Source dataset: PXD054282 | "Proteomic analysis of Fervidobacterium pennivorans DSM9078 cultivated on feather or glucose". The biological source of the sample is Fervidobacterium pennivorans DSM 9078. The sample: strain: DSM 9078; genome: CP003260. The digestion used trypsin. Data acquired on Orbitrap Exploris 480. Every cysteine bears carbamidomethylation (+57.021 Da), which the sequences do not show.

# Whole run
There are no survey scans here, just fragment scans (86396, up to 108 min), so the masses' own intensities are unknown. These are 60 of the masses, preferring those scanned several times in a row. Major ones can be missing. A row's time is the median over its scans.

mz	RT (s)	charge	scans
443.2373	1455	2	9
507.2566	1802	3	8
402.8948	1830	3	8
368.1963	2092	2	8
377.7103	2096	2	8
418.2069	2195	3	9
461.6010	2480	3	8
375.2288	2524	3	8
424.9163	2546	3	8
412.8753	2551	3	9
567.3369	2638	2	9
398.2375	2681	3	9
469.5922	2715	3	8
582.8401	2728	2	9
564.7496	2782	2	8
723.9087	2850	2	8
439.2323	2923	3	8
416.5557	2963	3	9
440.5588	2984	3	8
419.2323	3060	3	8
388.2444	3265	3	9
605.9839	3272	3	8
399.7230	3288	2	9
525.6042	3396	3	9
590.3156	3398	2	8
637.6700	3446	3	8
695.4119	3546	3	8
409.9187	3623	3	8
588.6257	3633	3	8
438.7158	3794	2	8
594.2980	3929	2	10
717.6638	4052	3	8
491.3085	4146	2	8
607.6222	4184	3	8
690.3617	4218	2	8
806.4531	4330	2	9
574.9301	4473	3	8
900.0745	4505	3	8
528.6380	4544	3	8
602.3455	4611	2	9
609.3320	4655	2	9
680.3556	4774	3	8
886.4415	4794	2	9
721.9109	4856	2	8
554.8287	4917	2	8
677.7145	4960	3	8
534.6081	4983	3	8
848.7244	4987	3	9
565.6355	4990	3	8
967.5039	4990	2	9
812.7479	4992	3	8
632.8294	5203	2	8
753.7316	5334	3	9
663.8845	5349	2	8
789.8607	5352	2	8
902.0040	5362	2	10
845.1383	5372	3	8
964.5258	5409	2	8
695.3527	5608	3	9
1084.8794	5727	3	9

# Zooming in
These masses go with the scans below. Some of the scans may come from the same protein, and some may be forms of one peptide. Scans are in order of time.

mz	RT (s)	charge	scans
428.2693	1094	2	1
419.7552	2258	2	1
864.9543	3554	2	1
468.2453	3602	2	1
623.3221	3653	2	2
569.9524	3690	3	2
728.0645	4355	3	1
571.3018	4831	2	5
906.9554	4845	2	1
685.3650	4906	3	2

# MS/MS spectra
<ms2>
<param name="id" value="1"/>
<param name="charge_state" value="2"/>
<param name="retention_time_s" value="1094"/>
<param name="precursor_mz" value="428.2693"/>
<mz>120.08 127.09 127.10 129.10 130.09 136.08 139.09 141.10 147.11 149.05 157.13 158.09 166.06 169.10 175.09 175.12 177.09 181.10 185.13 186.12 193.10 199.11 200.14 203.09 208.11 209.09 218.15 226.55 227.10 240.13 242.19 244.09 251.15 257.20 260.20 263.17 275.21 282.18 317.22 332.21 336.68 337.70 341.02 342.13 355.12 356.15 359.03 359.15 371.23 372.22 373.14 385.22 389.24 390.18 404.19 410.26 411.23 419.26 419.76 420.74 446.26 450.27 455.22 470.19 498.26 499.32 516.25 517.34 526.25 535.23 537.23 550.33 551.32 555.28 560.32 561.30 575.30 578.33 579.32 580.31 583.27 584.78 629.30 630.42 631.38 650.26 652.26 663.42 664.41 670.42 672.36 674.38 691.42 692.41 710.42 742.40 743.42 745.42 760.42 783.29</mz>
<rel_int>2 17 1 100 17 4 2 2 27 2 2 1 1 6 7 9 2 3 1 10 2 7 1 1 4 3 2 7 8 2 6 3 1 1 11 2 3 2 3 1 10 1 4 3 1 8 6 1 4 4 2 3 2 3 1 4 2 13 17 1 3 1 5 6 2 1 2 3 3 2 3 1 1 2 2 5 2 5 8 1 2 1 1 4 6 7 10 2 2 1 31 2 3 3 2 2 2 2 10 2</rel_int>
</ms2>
Rank 1: QPLKELK
Assignment confidence: 95%
Peak labels: 129.10 = y1-H2O | 130.09 = y1-NH3 | 147.11 = y1 | 208.11 = b2-H2O | 209.09 = b2-NH3 | 242.19 = y2-H2O | 260.20 = y2 | 371.23 = y3-H2O | 389.24 = y3 | 419.26 = parent-H2O++ | 419.76 = parent-NH3++ | 450.27 = b4-NH3 | 499.32 = y4-H2O | 517.34 = y4 | 578.33 = b5-H2O | 579.32 = b5-NH3 | 630.42 = y5 | 691.42 = b6-H2O | 692.41 = b6-NH3

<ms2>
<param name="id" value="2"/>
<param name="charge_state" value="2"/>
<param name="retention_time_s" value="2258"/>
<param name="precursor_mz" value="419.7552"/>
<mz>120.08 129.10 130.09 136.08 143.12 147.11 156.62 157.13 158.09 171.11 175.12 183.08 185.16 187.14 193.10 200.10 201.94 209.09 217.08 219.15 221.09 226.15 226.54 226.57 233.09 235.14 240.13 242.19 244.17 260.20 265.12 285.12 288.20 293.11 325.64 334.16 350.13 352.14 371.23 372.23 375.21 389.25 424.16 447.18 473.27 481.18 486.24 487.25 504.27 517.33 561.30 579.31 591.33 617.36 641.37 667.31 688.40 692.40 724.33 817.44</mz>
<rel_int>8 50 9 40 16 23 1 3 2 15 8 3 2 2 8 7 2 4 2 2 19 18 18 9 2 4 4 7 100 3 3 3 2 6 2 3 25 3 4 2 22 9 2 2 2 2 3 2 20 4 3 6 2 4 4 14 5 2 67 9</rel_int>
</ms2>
Compared with scan 1, this peptide measures about 17.03 Da lighter. Shared peaks include that scan's y1, y2, y3 and y4.
Rank 1: [-17.0265]-QPLKELK
Assignment confidence: 80%
Peak labels: 129.10 = y1-H2O | 130.09 = y1-NH3 | 147.11 = y1 | 209.09 = b2 | 242.19 = y2-H2O | 260.20 = y2 | 371.23 = y3-H2O | 389.25 = y3 | 517.33 = y4 | 561.30 = b5-H2O | 579.31 = b5 | 692.40 = b6
Probable second peptide in the scan: AQLKEAIDTIR, 3+, precursor 419.91. Ions: 175.12 = y1 | 200.10 = b2 | 288.20 = y2 | 617.36 = y5 | 641.37 = b6 | 688.40 = y6 | 817.44 = y7

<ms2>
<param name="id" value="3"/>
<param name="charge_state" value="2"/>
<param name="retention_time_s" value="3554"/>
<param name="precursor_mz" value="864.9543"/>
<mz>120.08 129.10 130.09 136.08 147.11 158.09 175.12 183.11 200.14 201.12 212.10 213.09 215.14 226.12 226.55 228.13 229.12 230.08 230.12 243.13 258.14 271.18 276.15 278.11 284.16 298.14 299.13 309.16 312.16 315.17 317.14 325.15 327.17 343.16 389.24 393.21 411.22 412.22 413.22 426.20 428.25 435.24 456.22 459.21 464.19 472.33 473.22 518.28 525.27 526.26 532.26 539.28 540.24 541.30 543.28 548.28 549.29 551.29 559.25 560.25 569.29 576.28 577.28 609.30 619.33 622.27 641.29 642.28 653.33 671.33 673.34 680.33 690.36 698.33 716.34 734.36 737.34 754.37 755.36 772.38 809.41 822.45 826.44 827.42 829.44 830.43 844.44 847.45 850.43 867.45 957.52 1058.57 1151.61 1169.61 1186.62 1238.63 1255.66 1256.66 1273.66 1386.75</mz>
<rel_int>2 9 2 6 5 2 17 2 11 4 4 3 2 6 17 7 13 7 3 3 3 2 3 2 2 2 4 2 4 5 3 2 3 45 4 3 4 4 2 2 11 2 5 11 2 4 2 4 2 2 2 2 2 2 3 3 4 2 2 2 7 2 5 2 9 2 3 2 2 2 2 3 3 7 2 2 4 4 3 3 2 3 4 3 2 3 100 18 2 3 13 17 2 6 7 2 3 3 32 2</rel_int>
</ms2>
Rank 1: IDNISQTIPQTELEK
Assignment confidence: 99%
Peak labels: 129.10 = y1-H2O | 130.09 = y1-NH3 | 147.11 = y1 | 200.14 = NI-CO internal | 201.12 = a2 | 212.10 = QT-H2O internal | 215.14 = TI internal | 226.12 = PQ internal | 228.13 = NI internal | 229.12 = b2 | 230.08 = DN internal | 230.12 = QT internal | 243.13 = EL internal | 258.14 = y2-H2O | 276.15 = y2 | 299.13 = SQT-H2O internal | 309.16 = PQT-H2O internal | 315.17 = a3 | 317.14 = SQT internal | 325.15 = b3-H2O | 327.17 = PQT internal | 343.16 = b3 | 389.24 = y3 | 473.22 = TELE internal | 518.28 = y4 | 525.27 = b5-H2O | 526.26 = b5-NH3 | 543.28 = b5 | 569.29 = PQTEL internal | 619.33 = y5 | 671.33 = b6 | 698.33 = PQTELE internal | 754.37 = b7-H2O | 755.36 = b7-NH3 | 772.38 = b7 | 827.42 = y7-NH3 | 844.44 = y7 | 957.52 = y8 | 1058.57 = y9 | 1169.61 = y10-NH3 | 1186.62 = y10 | 1255.66 = y11-H2O | 1256.66 = y11-H2O M+1 | 1273.66 = y11 | 1386.75 = y12

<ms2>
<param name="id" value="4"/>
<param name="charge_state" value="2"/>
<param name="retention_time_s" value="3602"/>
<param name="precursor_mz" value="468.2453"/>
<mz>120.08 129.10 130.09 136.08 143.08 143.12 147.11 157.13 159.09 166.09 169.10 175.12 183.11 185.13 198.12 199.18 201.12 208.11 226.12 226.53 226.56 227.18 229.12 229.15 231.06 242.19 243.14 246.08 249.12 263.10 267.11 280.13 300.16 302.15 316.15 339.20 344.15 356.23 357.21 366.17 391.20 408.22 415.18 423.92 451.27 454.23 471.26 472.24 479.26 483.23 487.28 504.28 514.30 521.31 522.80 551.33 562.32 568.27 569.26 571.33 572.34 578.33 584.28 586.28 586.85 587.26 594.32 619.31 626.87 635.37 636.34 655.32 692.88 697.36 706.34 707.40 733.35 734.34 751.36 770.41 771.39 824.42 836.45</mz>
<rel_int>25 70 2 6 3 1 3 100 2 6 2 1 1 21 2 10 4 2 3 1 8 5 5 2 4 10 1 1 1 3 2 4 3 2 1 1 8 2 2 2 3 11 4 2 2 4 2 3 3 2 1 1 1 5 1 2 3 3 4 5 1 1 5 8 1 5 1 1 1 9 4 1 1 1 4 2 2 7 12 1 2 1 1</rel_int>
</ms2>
Rank 1: ALDDLKNF
Assignment confidence: 99%
Peak labels: 120.08 = immonium F | 157.13 = a2 | 166.09 = y1 | 185.13 = b2 | 201.12 = LD-CO internal | 229.12 = LD internal | 231.06 = DD internal | 242.19 = LK internal | 243.14 = KN internal | 263.10 = y2-NH3 | 280.13 = y2 | 300.16 = b3 | 344.15 = LDD internal | 356.23 = LKN internal | 357.21 = DLK internal | 391.20 = y3-NH3 | 408.22 = y3 | 415.18 = b4 | 471.26 = DLKN internal | 472.24 = DDLK internal | 504.28 = y4-NH3 | 521.31 = y4 | 619.31 = y5-NH3 | 636.34 = y5 | 733.35 = y6-H2O | 734.34 = y6-NH3 | 751.36 = y6 | 770.41 = b7

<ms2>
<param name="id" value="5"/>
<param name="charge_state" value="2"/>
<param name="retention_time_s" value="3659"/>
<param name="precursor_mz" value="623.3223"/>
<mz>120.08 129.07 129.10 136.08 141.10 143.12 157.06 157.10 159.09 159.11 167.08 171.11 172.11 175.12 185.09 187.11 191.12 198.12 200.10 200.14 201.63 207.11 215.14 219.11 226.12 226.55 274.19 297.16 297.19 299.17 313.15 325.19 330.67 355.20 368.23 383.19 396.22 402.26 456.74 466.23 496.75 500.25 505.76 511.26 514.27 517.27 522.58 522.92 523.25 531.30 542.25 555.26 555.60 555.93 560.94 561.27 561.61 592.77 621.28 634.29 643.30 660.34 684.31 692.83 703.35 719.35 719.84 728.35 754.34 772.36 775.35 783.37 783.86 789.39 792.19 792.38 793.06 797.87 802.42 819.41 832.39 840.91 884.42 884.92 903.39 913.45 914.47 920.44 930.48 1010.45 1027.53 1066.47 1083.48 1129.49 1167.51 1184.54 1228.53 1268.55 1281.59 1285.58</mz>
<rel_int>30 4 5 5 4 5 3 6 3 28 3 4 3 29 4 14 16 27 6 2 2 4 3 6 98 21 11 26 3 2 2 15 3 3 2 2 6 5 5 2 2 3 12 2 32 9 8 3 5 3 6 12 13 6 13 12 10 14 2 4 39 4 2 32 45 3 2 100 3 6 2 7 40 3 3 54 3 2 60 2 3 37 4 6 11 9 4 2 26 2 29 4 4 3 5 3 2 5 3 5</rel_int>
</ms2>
Rank 1: FAPQVWNEVR
Assignment confidence: 99%
Peak labels: 120.08 = immonium F | 175.12 = y1 | 191.12 = a2 | 219.11 = b2 | 274.19 = y2 | 297.16 = APQ internal | 325.19 = PQV internal | 396.22 = APQV internal | 456.74 = y7-H2O++ | 500.25 = y4-NH3 | 505.76 = y8-NH3++ | 511.26 = PQVW internal | 514.27 = y8++ | 517.27 = y4 | 703.35 = y5 | 802.42 = y6 | 913.45 = y7-NH3 | 930.48 = y7 | 1027.53 = y8
Probable second peptide in the scan: VSPQAVTTYMEEEARR, 3+, precursor 622.97. Ions: 187.11 = b2 | 402.26 = y3 | 531.30 = y4 | 660.34 = y5 | 789.39 = y6 | 1083.48 = y8 | 1184.54 = y9 | 1285.58 = y10

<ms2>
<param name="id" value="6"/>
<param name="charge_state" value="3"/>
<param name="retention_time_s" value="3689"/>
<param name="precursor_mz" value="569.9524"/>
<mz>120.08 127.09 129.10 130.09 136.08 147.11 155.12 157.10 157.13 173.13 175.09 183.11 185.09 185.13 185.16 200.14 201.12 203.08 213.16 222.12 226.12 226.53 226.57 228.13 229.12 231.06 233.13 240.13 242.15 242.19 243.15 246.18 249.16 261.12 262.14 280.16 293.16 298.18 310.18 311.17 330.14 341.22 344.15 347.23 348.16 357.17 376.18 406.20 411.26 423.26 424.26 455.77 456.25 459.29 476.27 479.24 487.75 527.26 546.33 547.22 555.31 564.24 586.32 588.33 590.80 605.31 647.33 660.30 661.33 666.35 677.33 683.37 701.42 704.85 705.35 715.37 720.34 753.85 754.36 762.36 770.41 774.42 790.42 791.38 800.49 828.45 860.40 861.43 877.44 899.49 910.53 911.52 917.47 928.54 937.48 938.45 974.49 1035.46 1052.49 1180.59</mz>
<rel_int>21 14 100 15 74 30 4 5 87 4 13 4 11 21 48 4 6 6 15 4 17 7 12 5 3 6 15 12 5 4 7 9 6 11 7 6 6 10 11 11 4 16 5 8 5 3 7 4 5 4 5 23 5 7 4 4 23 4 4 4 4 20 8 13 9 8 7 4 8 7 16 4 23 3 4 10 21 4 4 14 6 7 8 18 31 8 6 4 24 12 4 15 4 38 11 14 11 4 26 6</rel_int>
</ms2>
Relative to scan 4, the neutral mass is about 772.36 Da heavier. Shared peaks include that scan's b2 and b7. Moved by the same mass: scan 4's y1 to 938.45 (y8 here), y2 to 1052.49 (y9 here), y3 to 1180.59 (y10 here).
Rank 1: ALDDLKNFADEETVK
Assignment confidence: 99%
Peak labels: 120.08 = immonium F | 129.10 = y1-H2O | 130.09 = y1-NH3 | 147.11 = y1 | 157.13 = a2 | 185.13 = b2 | 246.18 = y2 | 344.15 = LDD internal | 347.23 = y3 | 476.27 = y4 | 590.80 = y10++ | 605.31 = y5 | 647.33 = y11++ | 704.85 = y12++ | 705.35 = y12++ M+1 | 720.34 = y6 | 753.85 = y13-NH3++ | 754.36 = y13-NH3++ M+1 | 762.36 = y13++ | 770.41 = b7 | 791.38 = y7 | 917.47 = b8 | 938.45 = y8 | 1035.46 = y9-NH3 | 1052.49 = y9 | 1180.59 = y10
Probable second peptide in the scan: VIQVIENVVK, 2+, precursor 570.85. Ions: 213.16 = b2 | 341.22 = b3 | 459.29 = y4 | 588.33 = y5 | 701.42 = y6 | 800.49 = y7 | 928.54 = y8

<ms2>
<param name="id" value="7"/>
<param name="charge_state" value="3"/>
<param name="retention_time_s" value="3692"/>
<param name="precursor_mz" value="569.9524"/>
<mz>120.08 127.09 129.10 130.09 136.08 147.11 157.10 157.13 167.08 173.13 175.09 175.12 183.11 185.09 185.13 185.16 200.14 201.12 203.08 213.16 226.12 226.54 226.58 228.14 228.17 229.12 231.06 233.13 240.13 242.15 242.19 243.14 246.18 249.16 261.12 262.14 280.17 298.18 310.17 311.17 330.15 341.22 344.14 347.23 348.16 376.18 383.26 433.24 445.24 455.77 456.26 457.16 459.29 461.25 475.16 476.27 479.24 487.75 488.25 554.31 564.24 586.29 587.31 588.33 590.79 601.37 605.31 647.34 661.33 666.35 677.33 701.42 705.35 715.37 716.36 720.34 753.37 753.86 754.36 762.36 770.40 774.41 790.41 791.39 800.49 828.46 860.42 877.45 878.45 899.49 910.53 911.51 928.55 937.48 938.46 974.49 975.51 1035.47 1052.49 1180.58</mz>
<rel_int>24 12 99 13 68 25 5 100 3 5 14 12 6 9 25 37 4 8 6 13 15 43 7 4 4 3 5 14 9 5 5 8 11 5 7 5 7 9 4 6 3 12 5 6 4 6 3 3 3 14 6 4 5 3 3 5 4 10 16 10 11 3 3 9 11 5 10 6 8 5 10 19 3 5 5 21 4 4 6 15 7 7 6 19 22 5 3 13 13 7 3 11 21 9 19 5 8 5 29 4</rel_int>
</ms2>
Same precursor as scan 6 and at about the same time. Shared peaks include that scan's y6, y7, y8, y9, y10, y10++, y11++ and y13++.
Rank 1: ALDDLKNFADEETVK
Assignment confidence: 99%
Peak labels: 120.08 = immonium F | 129.10 = y1-H2O | 130.09 = y1-NH3 | 147.11 = y1 | 157.13 = a2 | 185.13 = b2 | 228.17 = y2-H2O | 246.18 = y2 | 344.14 = LDD internal | 347.23 = y3 | 475.16 = DEET internal | 476.27 = y4 | 587.31 = y5-H2O | 590.79 = y10++ | 605.31 = y5 | 647.34 = y11++ | 720.34 = y6 | 753.37 = b7-NH3 | 753.86 = y13-NH3++ | 754.36 = y13-NH3++ M+1 | 762.36 = y13++ | 770.40 = b7 | 791.39 = y7 | 938.46 = y8 | 1035.47 = y9-NH3 | 1052.49 = y9 | 1180.58 = y10
Probable second peptide in the scan: VIQVIENVVK, 2+, precursor 570.85. Ions: 213.16 = b2 | 341.22 = b3 | 459.29 = y4 | 588.33 = y5 | 701.42 = y6 | 800.49 = y7 | 928.55 = y8

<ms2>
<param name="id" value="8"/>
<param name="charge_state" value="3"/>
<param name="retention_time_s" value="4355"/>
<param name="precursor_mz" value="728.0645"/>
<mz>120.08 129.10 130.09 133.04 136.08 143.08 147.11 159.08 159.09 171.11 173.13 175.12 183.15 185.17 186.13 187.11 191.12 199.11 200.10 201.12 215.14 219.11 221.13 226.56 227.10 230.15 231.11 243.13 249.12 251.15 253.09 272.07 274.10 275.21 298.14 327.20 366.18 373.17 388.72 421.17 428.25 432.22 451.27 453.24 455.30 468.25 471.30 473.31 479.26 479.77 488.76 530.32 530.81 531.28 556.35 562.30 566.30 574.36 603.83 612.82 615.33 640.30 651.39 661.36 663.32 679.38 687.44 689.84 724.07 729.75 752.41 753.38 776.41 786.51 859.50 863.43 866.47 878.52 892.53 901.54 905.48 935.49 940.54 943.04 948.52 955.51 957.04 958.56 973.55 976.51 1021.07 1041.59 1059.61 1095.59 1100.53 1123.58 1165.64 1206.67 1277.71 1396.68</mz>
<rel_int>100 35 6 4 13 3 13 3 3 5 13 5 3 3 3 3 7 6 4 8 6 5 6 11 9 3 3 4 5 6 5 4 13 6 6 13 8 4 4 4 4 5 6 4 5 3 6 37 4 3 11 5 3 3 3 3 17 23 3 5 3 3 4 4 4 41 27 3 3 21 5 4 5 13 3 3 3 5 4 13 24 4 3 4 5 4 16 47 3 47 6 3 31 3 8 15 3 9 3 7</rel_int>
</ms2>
Rank 1: SILHDLPEAFTGDVITPTKK
Assignment confidence: 99%
Peak labels: 120.08 = immonium F | 129.10 = y1-H2O | 130.09 = y1-NH3 | 147.11 = y1 | 159.08 = TG internal | 171.11 = TP-CO internal | 173.13 = a2 | 191.12 = AF-CO internal | 199.11 = TP internal | 201.12 = b2 | 215.14 = IT internal | 219.11 = AF internal | 221.13 = FT-CO internal | 227.10 = PE internal | 230.15 = TK internal | 231.11 = FT-H2O internal | 249.12 = FT internal | 251.15 = LH internal | 253.09 = HD internal | 274.10 = TGD internal | 275.21 = y2 | 298.14 = PEA internal | 327.20 = PTK internal | 366.18 = LHD internal | 373.17 = TGDV internal | 388.72 = b7++ | 421.17 = FTGD internal | 428.25 = TPTK internal | 451.27 = b4 | 453.24 = b8++ | 455.30 = y4-H2O | 473.31 = y4 | 479.26 = ILHD internal | 488.76 = b9++ | 556.35 = y5-H2O | 562.30 = b10++ | 566.30 = b5 | 574.36 = y5 | 612.82 = b11++ | 651.39 = a6 | 661.36 = b6-H2O | 679.38 = b6 | 687.44 = y6 | 689.84 = b13-H2O++ | 752.41 = y14++ | 786.51 = y7 | 901.54 = y8 | 905.48 = b8 | 948.52 = a9 | 958.56 = y9 | 976.51 = b9 | 1041.59 = y10-H2O | 1059.61 = y10 | 1095.59 = a10 | 1123.58 = b10 | 1277.71 = y12 | 1396.68 = b13

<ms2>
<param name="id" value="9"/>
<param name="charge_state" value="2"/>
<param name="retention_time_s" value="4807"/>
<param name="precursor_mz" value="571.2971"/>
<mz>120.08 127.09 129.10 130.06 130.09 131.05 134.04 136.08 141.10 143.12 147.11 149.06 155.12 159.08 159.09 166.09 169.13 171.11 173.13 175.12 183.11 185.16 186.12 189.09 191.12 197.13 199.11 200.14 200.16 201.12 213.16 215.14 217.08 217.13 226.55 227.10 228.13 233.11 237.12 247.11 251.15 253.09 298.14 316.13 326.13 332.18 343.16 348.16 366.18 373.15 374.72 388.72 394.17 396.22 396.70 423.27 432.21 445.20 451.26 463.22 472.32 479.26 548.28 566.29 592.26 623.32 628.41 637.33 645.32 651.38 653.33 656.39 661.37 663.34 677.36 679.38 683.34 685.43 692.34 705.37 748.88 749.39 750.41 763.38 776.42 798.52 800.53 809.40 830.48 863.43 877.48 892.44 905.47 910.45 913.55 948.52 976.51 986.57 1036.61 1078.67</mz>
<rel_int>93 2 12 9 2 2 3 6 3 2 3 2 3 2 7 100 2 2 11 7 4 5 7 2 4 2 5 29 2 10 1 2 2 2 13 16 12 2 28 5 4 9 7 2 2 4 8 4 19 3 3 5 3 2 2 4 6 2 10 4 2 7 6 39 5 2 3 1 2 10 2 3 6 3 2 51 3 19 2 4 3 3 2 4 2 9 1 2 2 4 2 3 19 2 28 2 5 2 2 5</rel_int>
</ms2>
Compared with scan 8, this peptide measures about 1040.59 Da lighter. Shared peaks include scan 8's b2, b4, b5, b6, b7++, b8 and b9. Moved by the same mass: scan 8's y12 to 237.12 (y2 here).
Rank 1: SILHDLPEAF
Assignment confidence: 99%
Peak labels: 120.08 = immonium F | 166.09 = y1 | 173.13 = a2 | 183.11 = b2-H2O | 199.11 = PE-CO internal | 201.12 = b2 | 227.10 = PE internal | 237.12 = y2 | 251.15 = LH internal | 253.09 = HD internal | 298.14 = PEA internal | 366.18 = LHD internal | 388.72 = b7++ | 423.27 = a4 | 445.20 = y4-H2O | 451.26 = b4 | 463.22 = y4 | 479.26 = ILHD internal | 548.28 = b5-H2O | 566.29 = b5 | 651.38 = a6 | 661.37 = b6-H2O | 679.38 = b6 | 877.48 = a8 | 905.47 = b8 | 948.52 = a9 | 976.51 = b9

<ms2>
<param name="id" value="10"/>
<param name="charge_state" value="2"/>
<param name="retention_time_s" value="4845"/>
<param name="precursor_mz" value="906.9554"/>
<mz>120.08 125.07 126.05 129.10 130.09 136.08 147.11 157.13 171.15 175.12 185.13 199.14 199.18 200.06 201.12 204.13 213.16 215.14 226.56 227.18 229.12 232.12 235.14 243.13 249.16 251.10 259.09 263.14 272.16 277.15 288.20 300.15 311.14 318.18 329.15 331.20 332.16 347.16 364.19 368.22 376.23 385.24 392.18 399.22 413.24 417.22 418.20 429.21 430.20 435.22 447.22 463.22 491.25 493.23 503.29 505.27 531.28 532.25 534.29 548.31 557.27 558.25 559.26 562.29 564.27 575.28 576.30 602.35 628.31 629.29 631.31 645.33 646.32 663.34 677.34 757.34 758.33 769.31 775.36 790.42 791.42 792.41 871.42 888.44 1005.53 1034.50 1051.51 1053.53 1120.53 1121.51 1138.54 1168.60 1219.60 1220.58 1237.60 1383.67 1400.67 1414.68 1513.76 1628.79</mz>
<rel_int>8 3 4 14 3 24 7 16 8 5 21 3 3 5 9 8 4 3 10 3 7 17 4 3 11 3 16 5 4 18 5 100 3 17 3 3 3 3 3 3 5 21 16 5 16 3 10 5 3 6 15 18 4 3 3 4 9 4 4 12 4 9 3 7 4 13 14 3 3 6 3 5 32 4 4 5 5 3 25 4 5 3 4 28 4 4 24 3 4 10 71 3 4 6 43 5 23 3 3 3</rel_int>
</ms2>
Rank 1: LADLYVSYLEAQENGK
Assignment confidence: 99%
Peak labels: 129.10 = y1-H2O | 130.09 = y1-NH3 | 136.08 = immonium Y | 147.11 = y1 | 157.13 = a2 | 185.13 = b2 | 201.12 = DL-CO internal | 204.13 = y2 | 215.14 = LE-CO internal | 229.12 = DL internal | 235.14 = YV-CO internal | 243.13 = LE internal | 249.16 = LY-CO internal | 251.10 = SY internal | 263.14 = YV internal | 272.16 = a3 | 277.15 = LY internal | 300.15 = b3 | 311.14 = EAQ-H2O internal | 318.18 = y3 | 329.15 = EAQ internal | 364.19 = SYL internal | 385.24 = a4 | 392.18 = DLY internal | 413.24 = b4 | 429.21 = y4-H2O | 447.22 = y4 | 463.22 = ADLY internal | 491.25 = DLYV internal | 493.23 = SYLE internal | 548.31 = a5 | 557.27 = y5-H2O | 558.25 = y5-NH3 | 575.28 = y5 | 576.30 = b5 | 628.31 = y6-H2O | 629.29 = y6-NH3 | 646.32 = y6 | 757.34 = y7-H2O | 758.33 = y7-NH3 | 775.36 = y7 | 888.44 = y8 | 1051.51 = y9 | 1120.53 = y10-H2O | 1121.51 = y10-NH3 | 1138.54 = y10 | 1219.60 = y11-H2O | 1220.58 = y11-NH3 | 1237.60 = y11 | 1400.67 = y12 | 1513.76 = y13 | 1628.79 = y14

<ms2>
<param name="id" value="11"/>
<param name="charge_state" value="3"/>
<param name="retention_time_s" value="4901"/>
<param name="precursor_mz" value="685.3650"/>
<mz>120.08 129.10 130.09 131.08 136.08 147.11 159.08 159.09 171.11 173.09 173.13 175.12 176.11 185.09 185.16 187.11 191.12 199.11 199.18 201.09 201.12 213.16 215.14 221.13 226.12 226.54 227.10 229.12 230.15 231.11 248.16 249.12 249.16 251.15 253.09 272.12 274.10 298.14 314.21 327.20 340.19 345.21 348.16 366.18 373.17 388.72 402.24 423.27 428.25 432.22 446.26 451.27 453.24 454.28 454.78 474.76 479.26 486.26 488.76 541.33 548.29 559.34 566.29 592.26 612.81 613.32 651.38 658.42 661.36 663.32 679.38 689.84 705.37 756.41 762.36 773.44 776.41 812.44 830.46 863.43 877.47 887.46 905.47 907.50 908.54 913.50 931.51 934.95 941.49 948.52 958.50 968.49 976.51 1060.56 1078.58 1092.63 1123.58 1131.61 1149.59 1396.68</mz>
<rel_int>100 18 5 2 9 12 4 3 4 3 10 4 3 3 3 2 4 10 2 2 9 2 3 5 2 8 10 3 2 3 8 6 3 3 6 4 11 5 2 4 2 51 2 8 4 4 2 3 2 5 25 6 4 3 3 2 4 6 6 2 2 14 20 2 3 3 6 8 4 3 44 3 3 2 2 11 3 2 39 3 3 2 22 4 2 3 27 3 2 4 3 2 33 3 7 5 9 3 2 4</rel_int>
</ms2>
Relative to scan 8, the neutral mass is about 128.10 Da lighter. Shared peaks include that scan's b8, b8++, b9, b9++, b10, b11++, b13 and y1. Moved by the same mass: scan 8's y4 to 345.21 (y3 here), y5 to 446.26 (y4 here), y6 to 559.34 (y5 here), y7 to 658.42 (y6 here), y8 to 773.44 (y7 here).
Rank 1: SILHDLPEAFTGDVITPTK
Assignment confidence: 99%
Peak labels: 120.08 = immonium F | 129.10 = y1-H2O | 130.09 = y1-NH3 | 131.08 = TG-CO internal | 147.11 = y1 | 159.08 = TG internal | 171.11 = TP-CO internal | 173.09 = EA-CO internal | 173.13 = a2 | 185.16 = VI-CO internal | 199.11 = TP internal | 201.09 = EA internal | 201.12 = b2 | 213.16 = VI internal | 215.14 = IT internal | 221.13 = FT-CO internal | 227.10 = PE internal | 229.12 = DL internal | 230.15 = y2-H2O | 231.11 = FT-H2O internal | 248.16 = y2 | 249.12 = FT internal | 251.15 = LH internal | 253.09 = HD internal | 272.12 = GDV internal | 274.10 = TGD internal | 298.14 = PEA internal | 314.21 = b3 | 327.20 = y3-H2O | 340.19 = b6++ | 345.21 = y3 | 366.18 = LHD internal | 373.17 = TGDV internal | 388.72 = b7++ | 423.27 = a4 | 428.25 = y4-H2O | 446.26 = y4 | 451.27 = b4 | 453.24 = b8++ | 479.26 = ILHD internal | 488.76 = b9++ | 541.33 = y5-H2O | 548.29 = b5-H2O | 559.34 = y5 | 566.29 = b5 | 612.81 = b11++ | 613.32 = b11++ M+1 | 651.38 = a6 | 658.42 = y6 | 661.36 = b6-H2O | 679.38 = b6 | 689.84 = b13-H2O++ | 756.41 = y7-NH3 | 773.44 = y7 | 830.46 = y8 | 887.46 = b8-H2O | 905.47 = b8 | 913.50 = y9-H2O | 931.51 = y9 | 948.52 = a9 | 958.50 = b9-H2O | 976.51 = b9 | 1060.56 = y10-H2O | 1078.58 = y10 | 1123.58 = b10 | 1131.61 = y11-H2O | 1396.68 = b13

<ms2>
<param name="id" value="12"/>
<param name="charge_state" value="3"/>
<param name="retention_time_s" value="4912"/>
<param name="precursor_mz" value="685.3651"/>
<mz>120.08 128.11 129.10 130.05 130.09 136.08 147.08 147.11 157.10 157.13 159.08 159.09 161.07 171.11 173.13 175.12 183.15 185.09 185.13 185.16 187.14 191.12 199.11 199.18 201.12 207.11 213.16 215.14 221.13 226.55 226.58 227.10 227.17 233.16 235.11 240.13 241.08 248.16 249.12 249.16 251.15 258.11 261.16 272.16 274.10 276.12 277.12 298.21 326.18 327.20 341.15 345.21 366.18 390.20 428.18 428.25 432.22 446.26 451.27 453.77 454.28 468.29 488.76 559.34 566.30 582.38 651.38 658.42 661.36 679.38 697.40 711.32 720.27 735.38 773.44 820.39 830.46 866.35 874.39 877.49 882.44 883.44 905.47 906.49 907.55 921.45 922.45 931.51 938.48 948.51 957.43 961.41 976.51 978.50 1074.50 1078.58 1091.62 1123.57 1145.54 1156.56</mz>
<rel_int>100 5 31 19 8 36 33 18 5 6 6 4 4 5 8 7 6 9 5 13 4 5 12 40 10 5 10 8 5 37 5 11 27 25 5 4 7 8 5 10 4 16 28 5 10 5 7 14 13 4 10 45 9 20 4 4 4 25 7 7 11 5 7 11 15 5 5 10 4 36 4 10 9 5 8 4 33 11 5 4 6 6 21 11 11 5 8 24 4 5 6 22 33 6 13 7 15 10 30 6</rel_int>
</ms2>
The same precursor as scan 11 and at about the same time. The peaks in common include scan 11's y3, y4, y5, y6, y7, y8, y9 and y10.
Rank 1: SILHDLPEAFTGDVITPTK
Assignment confidence: 99%
Peak labels: 120.08 = immonium F | 129.10 = y1-H2O | 130.09 = y1-NH3 | 147.11 = y1 | 173.13 = a2 | 201.12 = b2 | 248.16 = y2 | 274.10 = TGD internal | 327.20 = y3-H2O | 345.21 = y3 | 366.18 = LHD internal | 428.25 = y4-H2O | 446.26 = y4 | 451.27 = b4 | 488.76 = b9++ | 559.34 = y5 | 566.30 = b5 | 658.42 = y6 | 661.36 = b6-H2O | 679.38 = b6 | 773.44 = y7 | 830.46 = y8 | 905.47 = b8 | 931.51 = y9 | 948.51 = a9 | 976.51 = b9 | 1078.58 = y10 | 1123.57 = b10

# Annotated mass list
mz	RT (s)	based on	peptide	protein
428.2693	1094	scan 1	QPLKELK	HD superfamily hydrolase (H9UD31)
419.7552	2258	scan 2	[-17.0265]-QPLKELK (uncertain)	HD superfamily hydrolase (H9UD31), if the peptide is right
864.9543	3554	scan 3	IDNISQTIPQTELEK	HD superfamily hydrolase (H9UD31)
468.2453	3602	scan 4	ALDDLKNF	HD superfamily hydrolase (H9UD31)
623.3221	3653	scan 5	FAPQVWNEVR	HD superfamily hydrolase (H9UD31)
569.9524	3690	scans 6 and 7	ALDDLKNFADEETVK	HD superfamily hydrolase (H9UD31)
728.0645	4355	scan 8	SILHDLPEAFTGDVITPTKK	HD superfamily hydrolase (H9UD31)
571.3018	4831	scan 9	SILHDLPEAF	HD superfamily hydrolase (H9UD31)
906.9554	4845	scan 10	LADLYVSYLEAQENGK	HD superfamily hydrolase (H9UD31)
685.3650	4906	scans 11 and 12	SILHDLPEAFTGDVITPTK	HD superfamily hydrolase (H9UD31)

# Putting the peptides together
- Scans 1, 3, 4, 5, 6, 7, 8, 9, 10, 11 and 12: 9 peptides of HD superfamily hydrolase (Ferpe_1347, H9UD31). These scans cover residues 90-99, 102-116, 131-146, 152-158, 161-175 and 237-256 of its 361 residues. Scan 2 may belong here too.